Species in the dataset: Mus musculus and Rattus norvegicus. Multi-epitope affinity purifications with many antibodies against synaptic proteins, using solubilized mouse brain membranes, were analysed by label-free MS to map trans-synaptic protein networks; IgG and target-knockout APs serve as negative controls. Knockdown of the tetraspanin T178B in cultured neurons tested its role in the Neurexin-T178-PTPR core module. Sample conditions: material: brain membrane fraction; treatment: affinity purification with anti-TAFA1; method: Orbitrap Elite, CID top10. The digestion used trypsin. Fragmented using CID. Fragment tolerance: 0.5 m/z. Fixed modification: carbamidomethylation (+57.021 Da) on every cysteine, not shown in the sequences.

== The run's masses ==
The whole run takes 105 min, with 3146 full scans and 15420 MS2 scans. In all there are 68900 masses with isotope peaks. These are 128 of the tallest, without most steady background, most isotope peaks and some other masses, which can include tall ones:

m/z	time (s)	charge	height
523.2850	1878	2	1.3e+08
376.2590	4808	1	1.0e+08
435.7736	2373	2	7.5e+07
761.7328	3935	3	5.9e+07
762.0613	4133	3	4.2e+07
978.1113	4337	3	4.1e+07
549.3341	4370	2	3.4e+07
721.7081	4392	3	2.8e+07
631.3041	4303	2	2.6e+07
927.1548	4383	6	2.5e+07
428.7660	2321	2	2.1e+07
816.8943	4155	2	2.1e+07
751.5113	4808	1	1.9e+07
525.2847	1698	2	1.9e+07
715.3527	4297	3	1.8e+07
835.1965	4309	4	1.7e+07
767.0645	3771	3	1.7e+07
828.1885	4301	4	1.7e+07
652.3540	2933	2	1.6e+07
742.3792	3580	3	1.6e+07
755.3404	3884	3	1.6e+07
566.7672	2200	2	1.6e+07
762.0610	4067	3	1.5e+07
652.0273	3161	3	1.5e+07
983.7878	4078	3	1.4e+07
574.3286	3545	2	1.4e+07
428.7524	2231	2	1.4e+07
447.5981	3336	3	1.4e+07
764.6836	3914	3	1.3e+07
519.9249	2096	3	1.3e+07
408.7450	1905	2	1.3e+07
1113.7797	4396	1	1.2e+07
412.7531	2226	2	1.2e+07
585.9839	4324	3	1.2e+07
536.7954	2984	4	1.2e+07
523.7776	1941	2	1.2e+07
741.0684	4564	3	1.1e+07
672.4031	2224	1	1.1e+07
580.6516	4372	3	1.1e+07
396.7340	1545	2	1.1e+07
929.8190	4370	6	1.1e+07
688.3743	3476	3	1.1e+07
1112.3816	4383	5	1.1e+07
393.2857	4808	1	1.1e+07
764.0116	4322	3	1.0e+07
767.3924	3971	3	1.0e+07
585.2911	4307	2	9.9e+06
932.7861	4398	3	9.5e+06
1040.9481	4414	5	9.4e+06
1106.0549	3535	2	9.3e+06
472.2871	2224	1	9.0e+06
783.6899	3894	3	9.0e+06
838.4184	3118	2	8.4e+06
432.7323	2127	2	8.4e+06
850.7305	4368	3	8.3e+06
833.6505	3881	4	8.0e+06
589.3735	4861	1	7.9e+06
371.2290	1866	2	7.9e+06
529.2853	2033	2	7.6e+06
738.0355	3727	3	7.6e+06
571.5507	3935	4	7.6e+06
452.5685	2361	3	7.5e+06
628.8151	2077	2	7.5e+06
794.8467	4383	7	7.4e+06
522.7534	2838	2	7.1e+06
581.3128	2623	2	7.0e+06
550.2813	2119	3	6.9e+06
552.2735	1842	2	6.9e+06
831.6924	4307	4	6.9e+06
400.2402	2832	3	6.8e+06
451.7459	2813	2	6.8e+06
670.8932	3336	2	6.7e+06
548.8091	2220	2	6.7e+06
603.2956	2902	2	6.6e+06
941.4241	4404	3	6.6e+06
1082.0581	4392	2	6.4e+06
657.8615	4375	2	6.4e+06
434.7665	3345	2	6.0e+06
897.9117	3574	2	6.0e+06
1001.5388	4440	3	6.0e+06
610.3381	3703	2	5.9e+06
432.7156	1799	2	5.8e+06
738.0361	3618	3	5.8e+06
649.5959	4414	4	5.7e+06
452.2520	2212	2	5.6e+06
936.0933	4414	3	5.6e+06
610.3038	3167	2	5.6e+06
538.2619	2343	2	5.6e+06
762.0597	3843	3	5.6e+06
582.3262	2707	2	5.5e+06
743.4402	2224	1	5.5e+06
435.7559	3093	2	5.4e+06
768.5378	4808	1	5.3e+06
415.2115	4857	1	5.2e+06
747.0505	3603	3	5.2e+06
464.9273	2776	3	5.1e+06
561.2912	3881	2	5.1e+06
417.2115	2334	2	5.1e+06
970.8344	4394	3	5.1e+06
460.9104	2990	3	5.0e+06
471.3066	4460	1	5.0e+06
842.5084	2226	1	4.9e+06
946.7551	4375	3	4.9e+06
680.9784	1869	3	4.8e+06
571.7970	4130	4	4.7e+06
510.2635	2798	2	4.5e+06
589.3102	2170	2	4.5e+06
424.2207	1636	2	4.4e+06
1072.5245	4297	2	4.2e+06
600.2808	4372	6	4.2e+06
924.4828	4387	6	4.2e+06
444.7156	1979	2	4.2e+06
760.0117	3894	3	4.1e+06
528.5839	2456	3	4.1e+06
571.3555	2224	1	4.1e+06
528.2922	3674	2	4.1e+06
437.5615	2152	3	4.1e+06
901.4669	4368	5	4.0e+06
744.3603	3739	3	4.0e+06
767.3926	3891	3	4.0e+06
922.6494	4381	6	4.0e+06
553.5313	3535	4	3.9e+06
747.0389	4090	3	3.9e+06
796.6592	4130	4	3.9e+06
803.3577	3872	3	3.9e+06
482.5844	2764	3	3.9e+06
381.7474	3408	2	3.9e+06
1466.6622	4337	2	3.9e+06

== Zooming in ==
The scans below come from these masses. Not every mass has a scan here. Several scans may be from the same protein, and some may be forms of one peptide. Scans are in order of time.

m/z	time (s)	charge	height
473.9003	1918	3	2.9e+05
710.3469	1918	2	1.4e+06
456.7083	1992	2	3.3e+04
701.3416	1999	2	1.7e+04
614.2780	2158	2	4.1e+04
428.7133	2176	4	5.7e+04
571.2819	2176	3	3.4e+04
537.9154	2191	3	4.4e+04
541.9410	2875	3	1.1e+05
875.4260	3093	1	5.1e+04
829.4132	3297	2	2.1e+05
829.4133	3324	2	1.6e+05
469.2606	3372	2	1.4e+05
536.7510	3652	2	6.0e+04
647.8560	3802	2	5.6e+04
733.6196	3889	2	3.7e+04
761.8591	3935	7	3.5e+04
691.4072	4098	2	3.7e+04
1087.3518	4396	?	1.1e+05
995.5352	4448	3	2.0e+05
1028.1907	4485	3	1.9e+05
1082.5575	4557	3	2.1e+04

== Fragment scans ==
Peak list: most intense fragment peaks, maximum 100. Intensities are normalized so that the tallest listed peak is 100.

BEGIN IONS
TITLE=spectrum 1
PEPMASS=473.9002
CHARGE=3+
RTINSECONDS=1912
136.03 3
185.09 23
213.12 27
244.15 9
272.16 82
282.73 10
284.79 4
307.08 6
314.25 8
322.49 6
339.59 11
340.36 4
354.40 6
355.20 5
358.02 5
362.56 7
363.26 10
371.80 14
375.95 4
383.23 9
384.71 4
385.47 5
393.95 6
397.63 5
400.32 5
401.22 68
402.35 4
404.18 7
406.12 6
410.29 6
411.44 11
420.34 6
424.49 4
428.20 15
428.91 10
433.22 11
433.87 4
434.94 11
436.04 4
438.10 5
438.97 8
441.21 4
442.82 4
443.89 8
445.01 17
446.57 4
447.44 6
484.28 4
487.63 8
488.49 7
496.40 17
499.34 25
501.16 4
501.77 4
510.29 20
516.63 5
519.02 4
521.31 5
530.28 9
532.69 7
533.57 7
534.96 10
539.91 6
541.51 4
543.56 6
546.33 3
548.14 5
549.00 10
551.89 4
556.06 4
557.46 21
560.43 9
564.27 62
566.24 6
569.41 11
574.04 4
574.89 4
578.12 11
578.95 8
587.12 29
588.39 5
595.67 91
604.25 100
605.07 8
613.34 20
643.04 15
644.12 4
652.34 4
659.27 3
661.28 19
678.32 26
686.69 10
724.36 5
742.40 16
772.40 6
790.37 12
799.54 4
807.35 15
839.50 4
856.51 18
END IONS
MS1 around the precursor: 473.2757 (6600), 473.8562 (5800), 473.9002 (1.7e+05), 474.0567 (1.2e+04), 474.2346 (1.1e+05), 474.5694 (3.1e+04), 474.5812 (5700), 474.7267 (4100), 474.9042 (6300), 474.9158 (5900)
Likeliest peptide: VITNANENYEPR (very high)
From: Complement C1q subcomponent subunit B (C1qb, P14106)
Peak assignments:
136.03: imm(Y)
185.09: a2
213.12: b2
272.16: y2
282.73: y4^2
314.25: b3
371.80: b7^2
383.23: y3-H2O
401.22: y3
402.35: y3+i
404.18: y6^2
428.20: b4
428.91: b8^2
499.34: b5
510.29: b9^2
564.27: y4
604.25: y10^2
613.34: b6
661.28: y5-NH3 or y11^2
678.32: y5
742.40: b7
790.37: y6-NH3
807.35: y6
856.51: b8

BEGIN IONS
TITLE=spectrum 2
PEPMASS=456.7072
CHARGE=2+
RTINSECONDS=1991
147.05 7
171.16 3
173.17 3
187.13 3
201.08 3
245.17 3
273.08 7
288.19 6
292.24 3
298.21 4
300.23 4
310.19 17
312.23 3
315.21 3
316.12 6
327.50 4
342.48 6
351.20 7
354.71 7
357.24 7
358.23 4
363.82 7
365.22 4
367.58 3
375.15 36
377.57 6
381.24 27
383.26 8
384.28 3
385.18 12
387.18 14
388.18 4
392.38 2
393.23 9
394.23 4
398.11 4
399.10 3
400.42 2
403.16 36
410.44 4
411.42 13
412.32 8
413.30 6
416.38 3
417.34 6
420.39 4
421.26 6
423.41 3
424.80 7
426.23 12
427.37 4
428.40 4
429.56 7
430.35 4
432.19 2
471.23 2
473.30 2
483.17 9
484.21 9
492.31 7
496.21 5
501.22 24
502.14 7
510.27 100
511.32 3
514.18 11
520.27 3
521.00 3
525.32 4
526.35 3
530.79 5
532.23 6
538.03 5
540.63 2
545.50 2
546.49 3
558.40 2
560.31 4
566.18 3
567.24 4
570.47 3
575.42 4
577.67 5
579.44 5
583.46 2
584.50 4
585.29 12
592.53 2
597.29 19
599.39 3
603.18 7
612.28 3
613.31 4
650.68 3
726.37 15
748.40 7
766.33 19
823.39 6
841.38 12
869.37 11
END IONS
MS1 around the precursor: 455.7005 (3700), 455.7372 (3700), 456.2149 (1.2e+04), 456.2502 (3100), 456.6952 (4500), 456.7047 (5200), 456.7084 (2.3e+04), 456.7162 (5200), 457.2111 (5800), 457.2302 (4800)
Likeliest peptide: ADFS(-h2o)EAYK (very low); alternatively AD(-h2o)FSEAYK (very low)
The fragments leave the site open.
From: 2',3'-cyclic-nucleotide 3'-phosphodiesterase (Cnp, P16330), if the peptide is right
Peak assignments (top candidate):
147.05: y1
187.13: b2
310.19: y2
316.12: b3-H2O
375.15: a4
381.24: y3
385.18: b4-H2O
403.16: b4
492.31: y4-H2O
510.27: y4
511.32: y4+i
514.18: b5-H2O
532.23: b5
585.29: b6-H2O
603.18: b6
726.37: y6
748.40: b7-H2O
766.33: b7
823.39: y7-H2O
841.38: y7

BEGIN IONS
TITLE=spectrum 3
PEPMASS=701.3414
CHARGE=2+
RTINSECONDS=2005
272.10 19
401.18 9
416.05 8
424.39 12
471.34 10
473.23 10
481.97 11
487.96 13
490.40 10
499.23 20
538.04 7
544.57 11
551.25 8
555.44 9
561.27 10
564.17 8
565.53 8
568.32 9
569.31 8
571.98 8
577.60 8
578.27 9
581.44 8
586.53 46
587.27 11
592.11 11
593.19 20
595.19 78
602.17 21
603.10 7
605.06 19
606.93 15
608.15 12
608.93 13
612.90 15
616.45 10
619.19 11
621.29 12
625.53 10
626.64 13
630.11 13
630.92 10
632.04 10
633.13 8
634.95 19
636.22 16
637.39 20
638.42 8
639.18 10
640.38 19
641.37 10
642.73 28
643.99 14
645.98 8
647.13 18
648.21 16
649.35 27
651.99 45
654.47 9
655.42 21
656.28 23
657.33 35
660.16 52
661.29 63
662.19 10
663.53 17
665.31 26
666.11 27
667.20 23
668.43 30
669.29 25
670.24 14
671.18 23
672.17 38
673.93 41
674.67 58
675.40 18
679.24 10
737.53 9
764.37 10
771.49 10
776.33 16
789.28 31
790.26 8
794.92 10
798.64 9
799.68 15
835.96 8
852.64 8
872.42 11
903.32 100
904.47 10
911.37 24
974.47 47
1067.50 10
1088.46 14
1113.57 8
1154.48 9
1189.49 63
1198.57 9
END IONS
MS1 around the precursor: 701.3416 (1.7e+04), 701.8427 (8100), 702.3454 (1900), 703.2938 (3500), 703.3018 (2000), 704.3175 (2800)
Likeliest peptide: unknown

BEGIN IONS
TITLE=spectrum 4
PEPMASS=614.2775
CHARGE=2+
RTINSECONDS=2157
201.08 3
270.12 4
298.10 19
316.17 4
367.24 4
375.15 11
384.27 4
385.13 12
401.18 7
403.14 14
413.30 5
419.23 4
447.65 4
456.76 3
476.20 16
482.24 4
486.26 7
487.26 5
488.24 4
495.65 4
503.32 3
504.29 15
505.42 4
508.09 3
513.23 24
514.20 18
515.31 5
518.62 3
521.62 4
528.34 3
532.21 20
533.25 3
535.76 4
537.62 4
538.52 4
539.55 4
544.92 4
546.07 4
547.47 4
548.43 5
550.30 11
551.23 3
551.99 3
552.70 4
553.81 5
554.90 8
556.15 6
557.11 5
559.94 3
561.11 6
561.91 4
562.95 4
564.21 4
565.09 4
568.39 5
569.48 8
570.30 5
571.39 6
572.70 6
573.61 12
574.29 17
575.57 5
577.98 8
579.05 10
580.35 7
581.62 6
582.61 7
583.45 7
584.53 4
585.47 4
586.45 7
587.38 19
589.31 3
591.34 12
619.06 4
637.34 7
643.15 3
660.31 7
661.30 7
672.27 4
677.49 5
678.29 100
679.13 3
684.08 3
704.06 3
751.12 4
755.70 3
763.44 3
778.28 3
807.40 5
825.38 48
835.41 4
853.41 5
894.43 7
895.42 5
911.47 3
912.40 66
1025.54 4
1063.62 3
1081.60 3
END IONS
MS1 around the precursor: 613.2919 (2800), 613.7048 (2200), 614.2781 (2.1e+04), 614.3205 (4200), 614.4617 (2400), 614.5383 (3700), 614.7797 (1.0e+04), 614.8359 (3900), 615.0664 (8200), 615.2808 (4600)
Likeliest peptide: LFECKECNK (high)
From: Zinc finger protein 78 (Zfp78, A0ABK0LX52, Rattus norvegicus)
Peak assignments:
403.14: y3-H2O
532.21: b4-H2O or y4-H2O
550.30: y4 or b4
678.29: y5
679.13: y5+i
807.40: b6
1081.60: b8

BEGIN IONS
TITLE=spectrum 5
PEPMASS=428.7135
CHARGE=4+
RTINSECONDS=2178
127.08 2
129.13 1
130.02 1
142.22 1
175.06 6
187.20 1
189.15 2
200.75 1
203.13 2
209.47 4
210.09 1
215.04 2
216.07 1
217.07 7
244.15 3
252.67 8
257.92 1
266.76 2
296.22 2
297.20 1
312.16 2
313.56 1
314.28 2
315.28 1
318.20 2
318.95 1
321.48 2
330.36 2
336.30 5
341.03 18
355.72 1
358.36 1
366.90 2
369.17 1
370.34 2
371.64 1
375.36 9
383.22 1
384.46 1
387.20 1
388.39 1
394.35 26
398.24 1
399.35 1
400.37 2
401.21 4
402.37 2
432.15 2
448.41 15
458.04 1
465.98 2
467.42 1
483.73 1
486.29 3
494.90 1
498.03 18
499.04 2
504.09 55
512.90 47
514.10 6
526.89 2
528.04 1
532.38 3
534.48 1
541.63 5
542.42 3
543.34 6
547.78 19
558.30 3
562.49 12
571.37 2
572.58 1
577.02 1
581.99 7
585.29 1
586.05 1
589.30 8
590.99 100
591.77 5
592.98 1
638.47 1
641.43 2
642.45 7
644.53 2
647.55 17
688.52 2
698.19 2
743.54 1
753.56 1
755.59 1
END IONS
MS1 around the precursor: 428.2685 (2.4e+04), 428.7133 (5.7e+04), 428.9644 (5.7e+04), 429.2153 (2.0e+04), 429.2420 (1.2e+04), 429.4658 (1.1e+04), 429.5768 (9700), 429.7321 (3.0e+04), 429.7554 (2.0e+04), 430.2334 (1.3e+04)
Likeliest peptide: AMDTLGVEYGDKERK (very high)
From: Guanine nucleotide-binding protein G(o) subunit alpha (Gnao1, P18872)
Peak assignments:
175.06: a2
203.13: b2
318.20: b3
375.36: y9^3
394.35: y10^3
448.41: y7^2
498.03: y13-H2O^3
504.09: y13^3
512.90: y8^2
532.38: b5
543.34: y4-NH3
547.78: y14^3
562.49: y9^2
589.30: b6
590.99: y10^2
647.55: y11^2

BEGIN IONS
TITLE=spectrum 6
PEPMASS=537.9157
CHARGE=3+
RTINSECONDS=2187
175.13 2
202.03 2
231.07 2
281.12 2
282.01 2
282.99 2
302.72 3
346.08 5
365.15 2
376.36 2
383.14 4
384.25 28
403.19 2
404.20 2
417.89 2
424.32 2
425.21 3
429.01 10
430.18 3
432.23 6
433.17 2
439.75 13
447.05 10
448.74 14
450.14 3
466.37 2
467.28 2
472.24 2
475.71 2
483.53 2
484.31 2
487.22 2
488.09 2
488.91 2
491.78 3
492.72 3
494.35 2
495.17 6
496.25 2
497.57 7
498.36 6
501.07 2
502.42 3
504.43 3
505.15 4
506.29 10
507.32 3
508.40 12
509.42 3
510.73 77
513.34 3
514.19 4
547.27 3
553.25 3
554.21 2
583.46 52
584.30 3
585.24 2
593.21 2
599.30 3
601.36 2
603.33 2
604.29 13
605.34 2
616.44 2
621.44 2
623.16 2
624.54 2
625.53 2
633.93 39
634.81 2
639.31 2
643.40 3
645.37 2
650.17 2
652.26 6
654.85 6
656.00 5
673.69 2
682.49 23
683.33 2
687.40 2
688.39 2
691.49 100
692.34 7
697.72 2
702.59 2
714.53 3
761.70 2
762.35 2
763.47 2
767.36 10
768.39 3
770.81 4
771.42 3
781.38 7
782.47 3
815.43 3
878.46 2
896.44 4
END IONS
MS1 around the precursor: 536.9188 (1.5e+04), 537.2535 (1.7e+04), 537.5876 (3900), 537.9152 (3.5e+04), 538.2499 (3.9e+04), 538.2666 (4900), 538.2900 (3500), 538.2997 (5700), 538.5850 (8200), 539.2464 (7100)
Likeliest peptide: (fo)-AMDTLGVEYGDKER (moderate)
From: Guanine nucleotide-binding protein G(o) subunit alpha (Gnao1, P18872), if the peptide is right
Peak assignments:
231.07: b2
346.08: b3
384.25: y6^2
432.23: y3
433.17: y3+i
439.75: y7-H2O^2
447.05: b4
448.74: y7^2
547.27: y4
583.46: y10^2
604.29: y5
605.34: y5+i
633.93: y11^2
682.49: y12-H2O^2
691.49: y12^2
767.36: y6
768.39: y6+i
896.44: y7

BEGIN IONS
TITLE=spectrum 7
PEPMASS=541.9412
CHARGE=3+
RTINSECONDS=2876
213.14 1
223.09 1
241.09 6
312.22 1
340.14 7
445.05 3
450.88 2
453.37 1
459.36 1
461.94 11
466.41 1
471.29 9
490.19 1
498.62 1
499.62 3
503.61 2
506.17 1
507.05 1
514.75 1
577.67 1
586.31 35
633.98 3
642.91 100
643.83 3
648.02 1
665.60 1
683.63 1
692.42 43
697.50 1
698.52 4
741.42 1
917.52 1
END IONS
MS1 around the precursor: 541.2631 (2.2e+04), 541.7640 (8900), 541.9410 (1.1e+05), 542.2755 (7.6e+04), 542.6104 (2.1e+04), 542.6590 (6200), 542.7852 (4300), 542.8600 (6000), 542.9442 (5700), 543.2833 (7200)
Likeliest peptide: (fo)-VLVLDDTNHERER (very low)
From: 2',3'-cyclic-nucleotide 3'-phosphodiesterase (Cnp, P16330), if the peptide is right
Peak assignments:
241.09: b2
340.14: b3
461.94: y11^3
471.29: y7^2
499.62: y12^3
586.31: y9^2
633.98: y10-H2O^2
642.91: y10^2
692.42: y11^2

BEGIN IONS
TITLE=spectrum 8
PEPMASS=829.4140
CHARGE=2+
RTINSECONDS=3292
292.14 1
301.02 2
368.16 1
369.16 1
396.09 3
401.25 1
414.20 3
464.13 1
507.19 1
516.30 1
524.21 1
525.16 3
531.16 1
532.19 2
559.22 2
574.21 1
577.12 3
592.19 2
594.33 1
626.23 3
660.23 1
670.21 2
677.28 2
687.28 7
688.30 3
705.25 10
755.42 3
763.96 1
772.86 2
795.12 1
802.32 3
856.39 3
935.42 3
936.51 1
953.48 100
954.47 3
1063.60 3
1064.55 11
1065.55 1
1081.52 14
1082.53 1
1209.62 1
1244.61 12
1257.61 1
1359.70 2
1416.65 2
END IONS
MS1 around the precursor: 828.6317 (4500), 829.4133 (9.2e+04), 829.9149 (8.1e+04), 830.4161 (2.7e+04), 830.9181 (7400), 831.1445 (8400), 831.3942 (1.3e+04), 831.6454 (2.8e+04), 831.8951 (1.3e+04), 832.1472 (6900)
Likeliest peptide: IGAGDYQPTE(-h2o)QDILR (low); alternatively IGAGDYQPTEQD(-h2o)ILR (very low); alternatively IGAGDYQPT(-h2o)EQDILR (very low)
The fragments leave the site open.
From: Guanine nucleotide-binding protein G(o) subunit alpha (Gnao1, P18872)
Peak assignments (top candidate):
396.09: b5-H2O
401.25: y3
414.20: b5
516.30: y4
532.19: y9-H2O^2
577.12: b6
626.23: y5-H2O
687.28: b7-H2O
705.25: b7
755.42: y6
772.86: y14^2
802.32: b8
856.39: y7
935.42: y8-H2O
953.48: y8
954.47: y8+i
1063.60: y9-H2O
1064.55: y9-NH3
1065.55: y9-NH3+i
1081.52: y9
1082.53: y9+i
1244.61: y10
1416.65: y12

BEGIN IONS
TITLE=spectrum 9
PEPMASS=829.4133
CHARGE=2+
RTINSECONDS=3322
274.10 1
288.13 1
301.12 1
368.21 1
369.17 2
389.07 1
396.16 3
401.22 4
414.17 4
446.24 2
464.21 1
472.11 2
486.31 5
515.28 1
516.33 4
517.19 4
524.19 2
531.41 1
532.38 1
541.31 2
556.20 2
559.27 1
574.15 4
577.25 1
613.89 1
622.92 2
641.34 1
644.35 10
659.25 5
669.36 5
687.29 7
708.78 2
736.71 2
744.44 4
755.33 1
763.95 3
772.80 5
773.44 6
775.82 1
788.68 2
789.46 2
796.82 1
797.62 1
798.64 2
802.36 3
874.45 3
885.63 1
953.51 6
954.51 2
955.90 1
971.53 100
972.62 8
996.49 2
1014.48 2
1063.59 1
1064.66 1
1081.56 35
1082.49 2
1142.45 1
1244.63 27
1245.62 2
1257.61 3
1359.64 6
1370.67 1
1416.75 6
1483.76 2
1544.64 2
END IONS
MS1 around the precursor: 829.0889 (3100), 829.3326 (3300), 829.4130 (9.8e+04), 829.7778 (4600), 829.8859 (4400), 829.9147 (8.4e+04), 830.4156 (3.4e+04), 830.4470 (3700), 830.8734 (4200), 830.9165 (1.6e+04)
Likeliest peptide: no confident match

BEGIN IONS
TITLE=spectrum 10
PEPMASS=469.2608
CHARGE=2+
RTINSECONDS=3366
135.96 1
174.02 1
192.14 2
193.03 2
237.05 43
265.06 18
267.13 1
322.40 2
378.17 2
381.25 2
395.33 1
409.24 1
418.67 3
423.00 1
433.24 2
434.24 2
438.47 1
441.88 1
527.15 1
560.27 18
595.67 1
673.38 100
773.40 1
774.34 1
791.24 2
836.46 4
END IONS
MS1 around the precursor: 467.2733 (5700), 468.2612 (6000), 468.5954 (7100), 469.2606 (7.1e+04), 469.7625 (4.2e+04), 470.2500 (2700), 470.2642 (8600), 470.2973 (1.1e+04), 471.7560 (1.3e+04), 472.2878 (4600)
Likeliest peptide: YTIHYLK (high); alternatively TYIHYLK (very low)
The order of two neighbouring residues is in doubt.
From: Prolactin family 8, subfamily A, member 5 (Prl8a5, G3V866, Rattus norvegicus)
Peak assignments (top candidate):
237.05: a2
265.06: b2
378.17: b3
560.27: y4
673.38: y5

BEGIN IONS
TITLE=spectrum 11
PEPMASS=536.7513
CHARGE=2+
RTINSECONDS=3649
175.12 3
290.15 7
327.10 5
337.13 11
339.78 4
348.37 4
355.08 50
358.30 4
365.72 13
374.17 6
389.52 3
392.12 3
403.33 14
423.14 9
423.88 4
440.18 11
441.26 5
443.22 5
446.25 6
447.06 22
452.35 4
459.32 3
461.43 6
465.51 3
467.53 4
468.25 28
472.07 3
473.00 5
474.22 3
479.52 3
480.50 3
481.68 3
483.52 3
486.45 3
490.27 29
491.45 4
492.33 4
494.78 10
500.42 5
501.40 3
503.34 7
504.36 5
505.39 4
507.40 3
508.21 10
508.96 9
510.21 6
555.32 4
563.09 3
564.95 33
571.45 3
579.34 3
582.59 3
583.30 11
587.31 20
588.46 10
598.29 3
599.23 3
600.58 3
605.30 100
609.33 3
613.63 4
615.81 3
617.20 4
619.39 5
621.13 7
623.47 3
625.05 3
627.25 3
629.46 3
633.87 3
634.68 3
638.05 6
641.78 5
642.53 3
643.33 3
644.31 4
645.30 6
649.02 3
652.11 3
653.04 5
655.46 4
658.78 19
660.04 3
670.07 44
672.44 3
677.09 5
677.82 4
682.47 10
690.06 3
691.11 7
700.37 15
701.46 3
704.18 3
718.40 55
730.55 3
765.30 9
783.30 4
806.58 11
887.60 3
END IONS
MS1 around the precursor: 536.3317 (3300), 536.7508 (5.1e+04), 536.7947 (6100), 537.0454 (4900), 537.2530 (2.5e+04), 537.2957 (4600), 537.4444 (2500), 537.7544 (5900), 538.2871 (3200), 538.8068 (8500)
Likeliest peptide: (fo)-YYLDSLDR (high)
From: Guanine nucleotide-binding protein G(o) subunit alpha (Gnao1, P18872)
Peak assignments:
175.12: y1
290.15: y2
327.10: a2
337.13: b2-H2O
355.08: b2
403.33: y3
440.18: a3
468.25: b3
490.27: y4
491.45: y4+i
583.30: b4
587.31: y5-H2O
588.46: y5-H2O+i
605.30: y5
700.37: y6-H2O
718.40: y6
765.30: b6-H2O
783.30: b6

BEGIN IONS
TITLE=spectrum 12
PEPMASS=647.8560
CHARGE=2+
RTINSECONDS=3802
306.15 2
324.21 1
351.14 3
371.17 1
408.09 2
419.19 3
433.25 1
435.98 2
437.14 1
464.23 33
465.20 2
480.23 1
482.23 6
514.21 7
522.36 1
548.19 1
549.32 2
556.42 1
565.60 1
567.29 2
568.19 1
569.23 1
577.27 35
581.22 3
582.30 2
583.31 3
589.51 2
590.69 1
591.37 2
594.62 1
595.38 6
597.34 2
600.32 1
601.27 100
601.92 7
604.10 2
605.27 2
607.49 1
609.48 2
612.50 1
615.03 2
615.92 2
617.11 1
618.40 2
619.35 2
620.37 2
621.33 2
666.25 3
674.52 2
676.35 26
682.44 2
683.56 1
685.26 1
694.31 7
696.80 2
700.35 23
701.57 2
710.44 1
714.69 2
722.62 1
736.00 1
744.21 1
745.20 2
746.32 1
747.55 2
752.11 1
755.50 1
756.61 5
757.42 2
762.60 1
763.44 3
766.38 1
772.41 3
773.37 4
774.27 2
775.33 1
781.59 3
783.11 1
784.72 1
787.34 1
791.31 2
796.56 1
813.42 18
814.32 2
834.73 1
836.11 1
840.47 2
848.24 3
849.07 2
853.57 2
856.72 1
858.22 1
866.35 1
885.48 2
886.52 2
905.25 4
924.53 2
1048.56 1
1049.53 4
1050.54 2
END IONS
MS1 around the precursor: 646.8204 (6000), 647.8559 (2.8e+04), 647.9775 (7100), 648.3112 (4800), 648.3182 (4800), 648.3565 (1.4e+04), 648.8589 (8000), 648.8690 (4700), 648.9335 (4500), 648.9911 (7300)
Likeliest peptide: EKLE(-h2o)LVSYFGK (high); alternatively E(-h2o)KLELVSYFGK (very low)
The fragments leave the site open.
From: 2',3'-cyclic-nucleotide 3'-phosphodiesterase (Cnp, P16330)
Peak assignments (top candidate):
351.14: y3
464.23: b4-H2O
482.23: b4
514.21: y4
577.27: b5-H2O
595.38: b5
601.27: y5
676.35: b6-H2O
694.31: b6
700.35: y6
763.44: b7-H2O
813.42: y7
814.32: y7+i

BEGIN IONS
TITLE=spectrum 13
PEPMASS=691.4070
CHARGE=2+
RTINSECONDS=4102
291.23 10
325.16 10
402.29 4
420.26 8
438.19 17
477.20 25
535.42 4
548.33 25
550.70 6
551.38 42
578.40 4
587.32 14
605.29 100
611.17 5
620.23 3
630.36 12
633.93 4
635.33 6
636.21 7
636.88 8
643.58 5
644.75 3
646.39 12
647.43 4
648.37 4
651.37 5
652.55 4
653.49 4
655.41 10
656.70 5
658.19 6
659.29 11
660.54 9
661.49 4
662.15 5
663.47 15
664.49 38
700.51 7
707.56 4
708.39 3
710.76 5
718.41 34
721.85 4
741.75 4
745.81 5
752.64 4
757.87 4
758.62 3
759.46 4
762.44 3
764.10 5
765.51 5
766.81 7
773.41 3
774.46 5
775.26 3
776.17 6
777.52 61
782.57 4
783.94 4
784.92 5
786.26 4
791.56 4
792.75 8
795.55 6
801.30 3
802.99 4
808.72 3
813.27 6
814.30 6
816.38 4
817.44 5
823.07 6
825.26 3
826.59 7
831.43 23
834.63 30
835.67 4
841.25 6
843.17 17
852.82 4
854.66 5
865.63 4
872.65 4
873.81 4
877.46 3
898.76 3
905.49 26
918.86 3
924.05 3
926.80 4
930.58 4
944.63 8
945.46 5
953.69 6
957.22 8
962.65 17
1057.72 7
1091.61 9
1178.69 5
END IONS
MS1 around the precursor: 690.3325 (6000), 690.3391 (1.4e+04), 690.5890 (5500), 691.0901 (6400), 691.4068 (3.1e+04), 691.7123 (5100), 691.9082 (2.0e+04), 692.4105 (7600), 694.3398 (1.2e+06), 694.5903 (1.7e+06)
Likeliest peptide: D(-h2o)VKLLLLGAGESGK (moderate)
From: Guanine nucleotide-binding protein G(o) subunit alpha (Gnao1, P18872), if the peptide is right
Peak assignments:
291.23: y3
325.16: b3
420.26: y4 or b4-H2O
438.19: b4
477.20: y5
548.33: y6
551.38: b5
587.32: y7-H2O
605.29: y7
646.39: b6-H2O
664.49: b6
718.41: y8
759.46: b7-H2O
777.52: b7
831.43: y9
834.63: b8
835.67: b8+i
905.49: b9
944.63: y10 or b10-H2O
962.65: b10
1057.72: y11
1091.61: b11
1178.69: b12

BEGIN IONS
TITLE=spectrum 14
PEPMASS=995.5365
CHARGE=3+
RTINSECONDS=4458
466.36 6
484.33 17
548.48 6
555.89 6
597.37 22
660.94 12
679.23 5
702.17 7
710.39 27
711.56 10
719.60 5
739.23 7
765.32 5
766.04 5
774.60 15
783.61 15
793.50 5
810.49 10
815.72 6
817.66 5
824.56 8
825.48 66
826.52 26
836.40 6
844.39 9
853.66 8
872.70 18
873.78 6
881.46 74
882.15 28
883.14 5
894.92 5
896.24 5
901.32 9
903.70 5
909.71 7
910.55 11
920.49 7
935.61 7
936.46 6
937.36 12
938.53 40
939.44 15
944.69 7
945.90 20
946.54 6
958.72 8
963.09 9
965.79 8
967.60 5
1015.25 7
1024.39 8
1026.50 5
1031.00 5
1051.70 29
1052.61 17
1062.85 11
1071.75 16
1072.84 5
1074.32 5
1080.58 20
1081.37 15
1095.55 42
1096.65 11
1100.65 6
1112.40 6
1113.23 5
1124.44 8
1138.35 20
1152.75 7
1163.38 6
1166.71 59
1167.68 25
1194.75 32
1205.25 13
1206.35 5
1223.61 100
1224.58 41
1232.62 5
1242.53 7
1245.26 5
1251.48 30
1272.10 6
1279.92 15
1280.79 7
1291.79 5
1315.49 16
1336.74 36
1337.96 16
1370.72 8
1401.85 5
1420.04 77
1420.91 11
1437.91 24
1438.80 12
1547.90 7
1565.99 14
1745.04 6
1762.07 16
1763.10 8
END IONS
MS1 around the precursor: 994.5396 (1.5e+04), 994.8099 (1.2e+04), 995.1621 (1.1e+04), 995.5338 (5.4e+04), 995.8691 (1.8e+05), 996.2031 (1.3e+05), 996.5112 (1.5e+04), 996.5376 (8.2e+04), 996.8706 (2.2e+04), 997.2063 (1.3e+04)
Likeliest peptide: no reliable match

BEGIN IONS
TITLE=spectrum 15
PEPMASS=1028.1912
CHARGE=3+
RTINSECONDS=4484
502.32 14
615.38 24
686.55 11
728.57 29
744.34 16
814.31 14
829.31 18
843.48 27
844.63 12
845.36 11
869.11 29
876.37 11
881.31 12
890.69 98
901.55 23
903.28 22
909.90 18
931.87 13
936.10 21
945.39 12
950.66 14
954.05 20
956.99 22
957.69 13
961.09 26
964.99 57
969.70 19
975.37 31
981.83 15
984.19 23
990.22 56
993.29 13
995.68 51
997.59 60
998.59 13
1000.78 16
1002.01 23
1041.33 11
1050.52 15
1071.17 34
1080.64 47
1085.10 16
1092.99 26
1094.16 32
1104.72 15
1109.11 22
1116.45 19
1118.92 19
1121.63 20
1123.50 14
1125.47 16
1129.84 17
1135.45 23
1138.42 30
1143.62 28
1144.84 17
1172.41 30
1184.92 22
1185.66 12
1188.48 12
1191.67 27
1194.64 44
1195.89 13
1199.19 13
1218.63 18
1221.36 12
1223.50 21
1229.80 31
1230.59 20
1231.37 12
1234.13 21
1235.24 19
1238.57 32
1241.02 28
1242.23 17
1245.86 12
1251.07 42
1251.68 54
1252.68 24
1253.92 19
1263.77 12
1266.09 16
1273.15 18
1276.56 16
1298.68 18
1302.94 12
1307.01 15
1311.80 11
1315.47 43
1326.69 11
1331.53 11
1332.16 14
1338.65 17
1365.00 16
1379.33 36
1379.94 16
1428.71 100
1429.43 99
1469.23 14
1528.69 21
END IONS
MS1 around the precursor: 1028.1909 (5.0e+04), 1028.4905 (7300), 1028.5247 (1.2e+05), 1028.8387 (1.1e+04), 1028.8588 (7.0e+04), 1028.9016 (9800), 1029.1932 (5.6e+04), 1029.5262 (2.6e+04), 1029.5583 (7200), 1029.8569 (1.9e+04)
Likeliest peptide: AHVTLGCAADVQPVQT(ph)GLDLLDILQQVK (low); alternatively AHVT(ph)LGCAADVQPVQTGLDLLDILQQVK (very low)
The fragments leave the site open.
From: 2',3'-cyclic-nucleotide 3'-phosphodiesterase (Cnp, P16330), if the peptide is right
Peak assignments (top candidate):
502.32: y4
615.38: y5
728.57: y6
843.48: y7
881.31: b9
995.68: parent-H3PO4^3
1172.41: y21^2
1185.66: b23-H3PO4^2
1223.50: b12

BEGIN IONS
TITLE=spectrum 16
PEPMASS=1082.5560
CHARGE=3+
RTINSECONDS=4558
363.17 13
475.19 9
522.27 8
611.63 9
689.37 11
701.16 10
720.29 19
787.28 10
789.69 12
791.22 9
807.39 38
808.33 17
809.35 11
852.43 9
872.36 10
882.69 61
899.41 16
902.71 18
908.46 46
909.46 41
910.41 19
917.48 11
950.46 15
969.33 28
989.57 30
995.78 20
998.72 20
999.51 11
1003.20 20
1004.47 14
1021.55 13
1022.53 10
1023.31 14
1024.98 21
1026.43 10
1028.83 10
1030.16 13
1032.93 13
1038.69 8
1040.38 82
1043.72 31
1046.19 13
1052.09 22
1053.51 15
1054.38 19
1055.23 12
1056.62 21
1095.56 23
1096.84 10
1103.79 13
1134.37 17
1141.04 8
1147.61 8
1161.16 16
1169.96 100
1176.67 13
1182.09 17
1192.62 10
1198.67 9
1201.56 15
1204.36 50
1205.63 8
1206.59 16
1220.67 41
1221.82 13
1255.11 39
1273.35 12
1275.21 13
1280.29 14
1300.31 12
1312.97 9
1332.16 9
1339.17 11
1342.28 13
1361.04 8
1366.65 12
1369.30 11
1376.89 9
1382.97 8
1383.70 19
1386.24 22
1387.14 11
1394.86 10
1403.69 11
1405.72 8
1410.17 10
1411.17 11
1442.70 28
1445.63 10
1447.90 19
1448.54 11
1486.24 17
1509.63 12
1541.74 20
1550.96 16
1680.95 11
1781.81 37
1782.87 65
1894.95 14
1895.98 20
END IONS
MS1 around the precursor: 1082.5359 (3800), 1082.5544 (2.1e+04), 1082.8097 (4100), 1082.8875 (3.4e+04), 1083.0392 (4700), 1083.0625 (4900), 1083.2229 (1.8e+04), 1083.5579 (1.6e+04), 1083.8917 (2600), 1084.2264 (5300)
Likeliest peptide: Q(-nh3)PTELDALVFGHLYTILTTQLTSDELSEK (very low); alternatively QPTELDALVFGHLYTILTTQ(-nh3)LTSDELSEK (very low)
The fragments leave the site open.
From: Metaxin-2 (Mtx2, O88441), if the peptide is right
Peak assignments (top candidate):
363.17: y3
720.29: y6
789.69: y14^2
807.39: y7
808.33: y7+i
882.69: b16-H2O^2
908.46: y8
950.46: b9
998.72: b18^2
1004.47: y9-NH3
1021.55: y9
1022.53: y9+i
1169.96: b21^2
1255.11: y22^2
1442.70: b26^2
1486.24: b27^2
1781.81: b16
1894.95: b17
1895.98: b17+i

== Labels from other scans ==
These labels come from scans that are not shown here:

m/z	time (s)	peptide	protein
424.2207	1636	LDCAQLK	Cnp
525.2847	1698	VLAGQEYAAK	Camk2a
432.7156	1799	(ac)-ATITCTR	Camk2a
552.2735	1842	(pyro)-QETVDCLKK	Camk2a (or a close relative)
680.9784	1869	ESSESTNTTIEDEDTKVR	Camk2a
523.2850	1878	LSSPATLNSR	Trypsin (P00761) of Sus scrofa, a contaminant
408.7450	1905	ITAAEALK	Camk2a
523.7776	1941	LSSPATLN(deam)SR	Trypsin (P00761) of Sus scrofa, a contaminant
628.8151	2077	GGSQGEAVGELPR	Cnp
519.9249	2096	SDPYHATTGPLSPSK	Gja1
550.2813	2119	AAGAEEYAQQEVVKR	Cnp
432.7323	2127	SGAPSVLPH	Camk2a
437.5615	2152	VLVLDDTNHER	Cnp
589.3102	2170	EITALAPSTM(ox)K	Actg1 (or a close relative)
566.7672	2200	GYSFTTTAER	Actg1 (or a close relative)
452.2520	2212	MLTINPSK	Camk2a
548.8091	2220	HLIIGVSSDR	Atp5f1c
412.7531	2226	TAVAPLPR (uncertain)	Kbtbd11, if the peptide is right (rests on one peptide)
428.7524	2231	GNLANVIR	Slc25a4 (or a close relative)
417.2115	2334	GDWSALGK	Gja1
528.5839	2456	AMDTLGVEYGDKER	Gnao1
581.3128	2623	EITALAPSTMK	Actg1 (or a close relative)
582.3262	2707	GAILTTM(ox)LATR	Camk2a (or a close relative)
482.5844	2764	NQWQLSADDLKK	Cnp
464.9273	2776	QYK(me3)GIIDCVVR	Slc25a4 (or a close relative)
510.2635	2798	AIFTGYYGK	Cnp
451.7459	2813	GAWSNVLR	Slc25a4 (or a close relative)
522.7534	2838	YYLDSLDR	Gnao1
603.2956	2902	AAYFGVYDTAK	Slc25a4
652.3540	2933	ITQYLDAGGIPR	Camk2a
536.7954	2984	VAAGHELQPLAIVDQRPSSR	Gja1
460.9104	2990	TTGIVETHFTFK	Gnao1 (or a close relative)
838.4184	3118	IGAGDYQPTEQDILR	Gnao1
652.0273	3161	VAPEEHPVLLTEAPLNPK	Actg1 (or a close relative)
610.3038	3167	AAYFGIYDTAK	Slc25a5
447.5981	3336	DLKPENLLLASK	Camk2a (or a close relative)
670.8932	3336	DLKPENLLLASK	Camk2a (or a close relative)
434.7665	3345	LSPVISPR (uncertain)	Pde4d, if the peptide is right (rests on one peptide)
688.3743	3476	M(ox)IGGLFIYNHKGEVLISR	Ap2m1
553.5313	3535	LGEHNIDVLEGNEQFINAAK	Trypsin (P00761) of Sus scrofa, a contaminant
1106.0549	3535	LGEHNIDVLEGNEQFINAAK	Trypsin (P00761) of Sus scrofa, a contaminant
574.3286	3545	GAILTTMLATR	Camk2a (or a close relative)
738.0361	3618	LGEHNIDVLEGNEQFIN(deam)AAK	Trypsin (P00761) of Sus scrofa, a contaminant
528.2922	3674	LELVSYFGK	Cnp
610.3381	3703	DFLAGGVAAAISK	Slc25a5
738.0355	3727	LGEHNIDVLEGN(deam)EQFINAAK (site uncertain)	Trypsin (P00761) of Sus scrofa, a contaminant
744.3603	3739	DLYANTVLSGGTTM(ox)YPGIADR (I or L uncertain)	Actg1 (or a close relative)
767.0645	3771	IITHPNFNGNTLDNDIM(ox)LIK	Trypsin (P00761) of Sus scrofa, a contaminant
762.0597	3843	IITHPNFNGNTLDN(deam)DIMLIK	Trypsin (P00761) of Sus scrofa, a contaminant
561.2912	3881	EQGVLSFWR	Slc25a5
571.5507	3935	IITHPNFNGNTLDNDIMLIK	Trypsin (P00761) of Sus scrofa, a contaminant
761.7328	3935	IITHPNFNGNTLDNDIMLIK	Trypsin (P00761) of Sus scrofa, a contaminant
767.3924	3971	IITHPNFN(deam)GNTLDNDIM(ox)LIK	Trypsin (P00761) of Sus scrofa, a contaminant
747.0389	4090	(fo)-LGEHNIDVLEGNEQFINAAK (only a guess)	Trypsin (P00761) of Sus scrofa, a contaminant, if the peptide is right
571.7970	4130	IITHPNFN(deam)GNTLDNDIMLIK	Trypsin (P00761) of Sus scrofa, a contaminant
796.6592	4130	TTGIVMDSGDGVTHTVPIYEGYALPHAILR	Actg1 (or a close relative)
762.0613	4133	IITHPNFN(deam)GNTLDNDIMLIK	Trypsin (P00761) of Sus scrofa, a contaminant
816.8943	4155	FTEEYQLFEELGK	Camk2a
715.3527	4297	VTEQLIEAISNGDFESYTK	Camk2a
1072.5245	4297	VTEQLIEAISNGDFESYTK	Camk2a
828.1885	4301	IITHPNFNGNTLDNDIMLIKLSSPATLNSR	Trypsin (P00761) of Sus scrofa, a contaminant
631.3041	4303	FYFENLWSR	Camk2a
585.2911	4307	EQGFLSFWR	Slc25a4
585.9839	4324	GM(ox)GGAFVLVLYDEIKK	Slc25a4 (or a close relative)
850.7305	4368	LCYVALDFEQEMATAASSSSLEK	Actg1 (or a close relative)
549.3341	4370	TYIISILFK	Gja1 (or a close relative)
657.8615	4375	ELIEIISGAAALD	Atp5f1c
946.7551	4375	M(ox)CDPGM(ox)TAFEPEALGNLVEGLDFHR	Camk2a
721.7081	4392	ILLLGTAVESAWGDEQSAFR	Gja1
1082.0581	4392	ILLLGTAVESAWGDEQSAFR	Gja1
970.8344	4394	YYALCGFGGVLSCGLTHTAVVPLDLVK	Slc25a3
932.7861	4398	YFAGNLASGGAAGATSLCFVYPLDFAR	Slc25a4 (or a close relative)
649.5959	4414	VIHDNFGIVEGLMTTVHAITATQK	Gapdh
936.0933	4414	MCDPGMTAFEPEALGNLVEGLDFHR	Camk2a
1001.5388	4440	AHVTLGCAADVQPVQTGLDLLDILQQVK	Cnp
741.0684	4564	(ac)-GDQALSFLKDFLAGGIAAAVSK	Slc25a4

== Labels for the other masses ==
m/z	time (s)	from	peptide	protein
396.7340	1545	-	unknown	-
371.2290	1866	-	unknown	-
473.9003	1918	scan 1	VITNANENYEPR	C1qb
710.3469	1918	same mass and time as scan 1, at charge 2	VITNANENYEPR	C1qb
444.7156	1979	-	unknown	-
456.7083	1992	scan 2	ADFS(-h2o)EAYK (only a guess)	Cnp, if the peptide is right
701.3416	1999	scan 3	unknown	-
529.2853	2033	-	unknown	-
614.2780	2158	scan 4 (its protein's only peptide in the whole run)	LFECKECNK	Zfp78 (rests on one peptide)
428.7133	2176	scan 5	AMDTLGVEYGDKERK	Gnao1
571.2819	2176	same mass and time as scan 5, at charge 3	AMDTLGVEYGDKERK	Gnao1
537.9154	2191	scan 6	(fo)-AMDTLGVEYGDKER (uncertain)	Gnao1, if the peptide is right
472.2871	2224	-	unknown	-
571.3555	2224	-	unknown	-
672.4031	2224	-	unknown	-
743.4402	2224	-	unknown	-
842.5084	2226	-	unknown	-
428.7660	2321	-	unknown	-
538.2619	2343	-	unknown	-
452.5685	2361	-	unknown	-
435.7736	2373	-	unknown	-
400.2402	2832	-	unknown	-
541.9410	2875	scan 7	(fo)-VLVLDDTNHERER (only a guess)	Cnp, if the peptide is right
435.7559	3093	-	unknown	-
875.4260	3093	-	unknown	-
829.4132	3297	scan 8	IGAGDYQPTE(-h2o)QDILR (site uncertain)	Gnao1
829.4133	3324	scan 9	unknown	-
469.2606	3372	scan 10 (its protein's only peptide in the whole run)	YTIHYLK	Prl8a5 (rests on one peptide)
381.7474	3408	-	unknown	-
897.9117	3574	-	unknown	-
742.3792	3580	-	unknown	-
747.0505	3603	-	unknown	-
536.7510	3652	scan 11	(fo)-YYLDSLDR	Gnao1
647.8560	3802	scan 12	EKLE(-h2o)LVSYFGK (site uncertain)	Cnp
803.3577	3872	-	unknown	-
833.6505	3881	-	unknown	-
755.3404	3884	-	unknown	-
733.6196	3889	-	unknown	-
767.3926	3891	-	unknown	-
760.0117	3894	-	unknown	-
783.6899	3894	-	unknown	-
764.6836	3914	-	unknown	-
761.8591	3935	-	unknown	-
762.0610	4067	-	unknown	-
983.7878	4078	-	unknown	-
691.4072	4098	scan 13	D(-h2o)VKLLLLGAGESGK (uncertain)	Gnao1, if the peptide is right
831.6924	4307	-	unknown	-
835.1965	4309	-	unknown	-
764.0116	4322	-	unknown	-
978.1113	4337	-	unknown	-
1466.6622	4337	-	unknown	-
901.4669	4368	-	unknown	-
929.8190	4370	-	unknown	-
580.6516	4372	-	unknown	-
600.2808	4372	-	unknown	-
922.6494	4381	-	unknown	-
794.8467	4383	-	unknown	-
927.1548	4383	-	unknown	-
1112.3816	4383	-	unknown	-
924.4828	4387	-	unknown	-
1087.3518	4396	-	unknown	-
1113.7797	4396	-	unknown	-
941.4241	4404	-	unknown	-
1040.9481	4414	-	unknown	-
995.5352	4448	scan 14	unknown	-
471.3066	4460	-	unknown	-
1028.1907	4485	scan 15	AHVTLGCAADVQPVQT(ph)GLDLLDILQQVK (uncertain)	Cnp, if the peptide is right
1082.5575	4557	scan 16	Q(-nh3)PTELDALVFGHLYTILTTQLTSDELSEK (only a guess)	Mtx2, if the peptide is right
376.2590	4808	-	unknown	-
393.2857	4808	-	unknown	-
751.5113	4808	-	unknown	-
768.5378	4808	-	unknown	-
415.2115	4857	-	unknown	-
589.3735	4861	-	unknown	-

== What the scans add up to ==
- Scans 5, 8 and 11: 3 peptides of Guanine nucleotide-binding protein G(o) subunit alpha (Gnao1, P18872). These scans cover residues 87-101 and 155-177 of its 354 residues. Scans 6 and 13 may belong here too.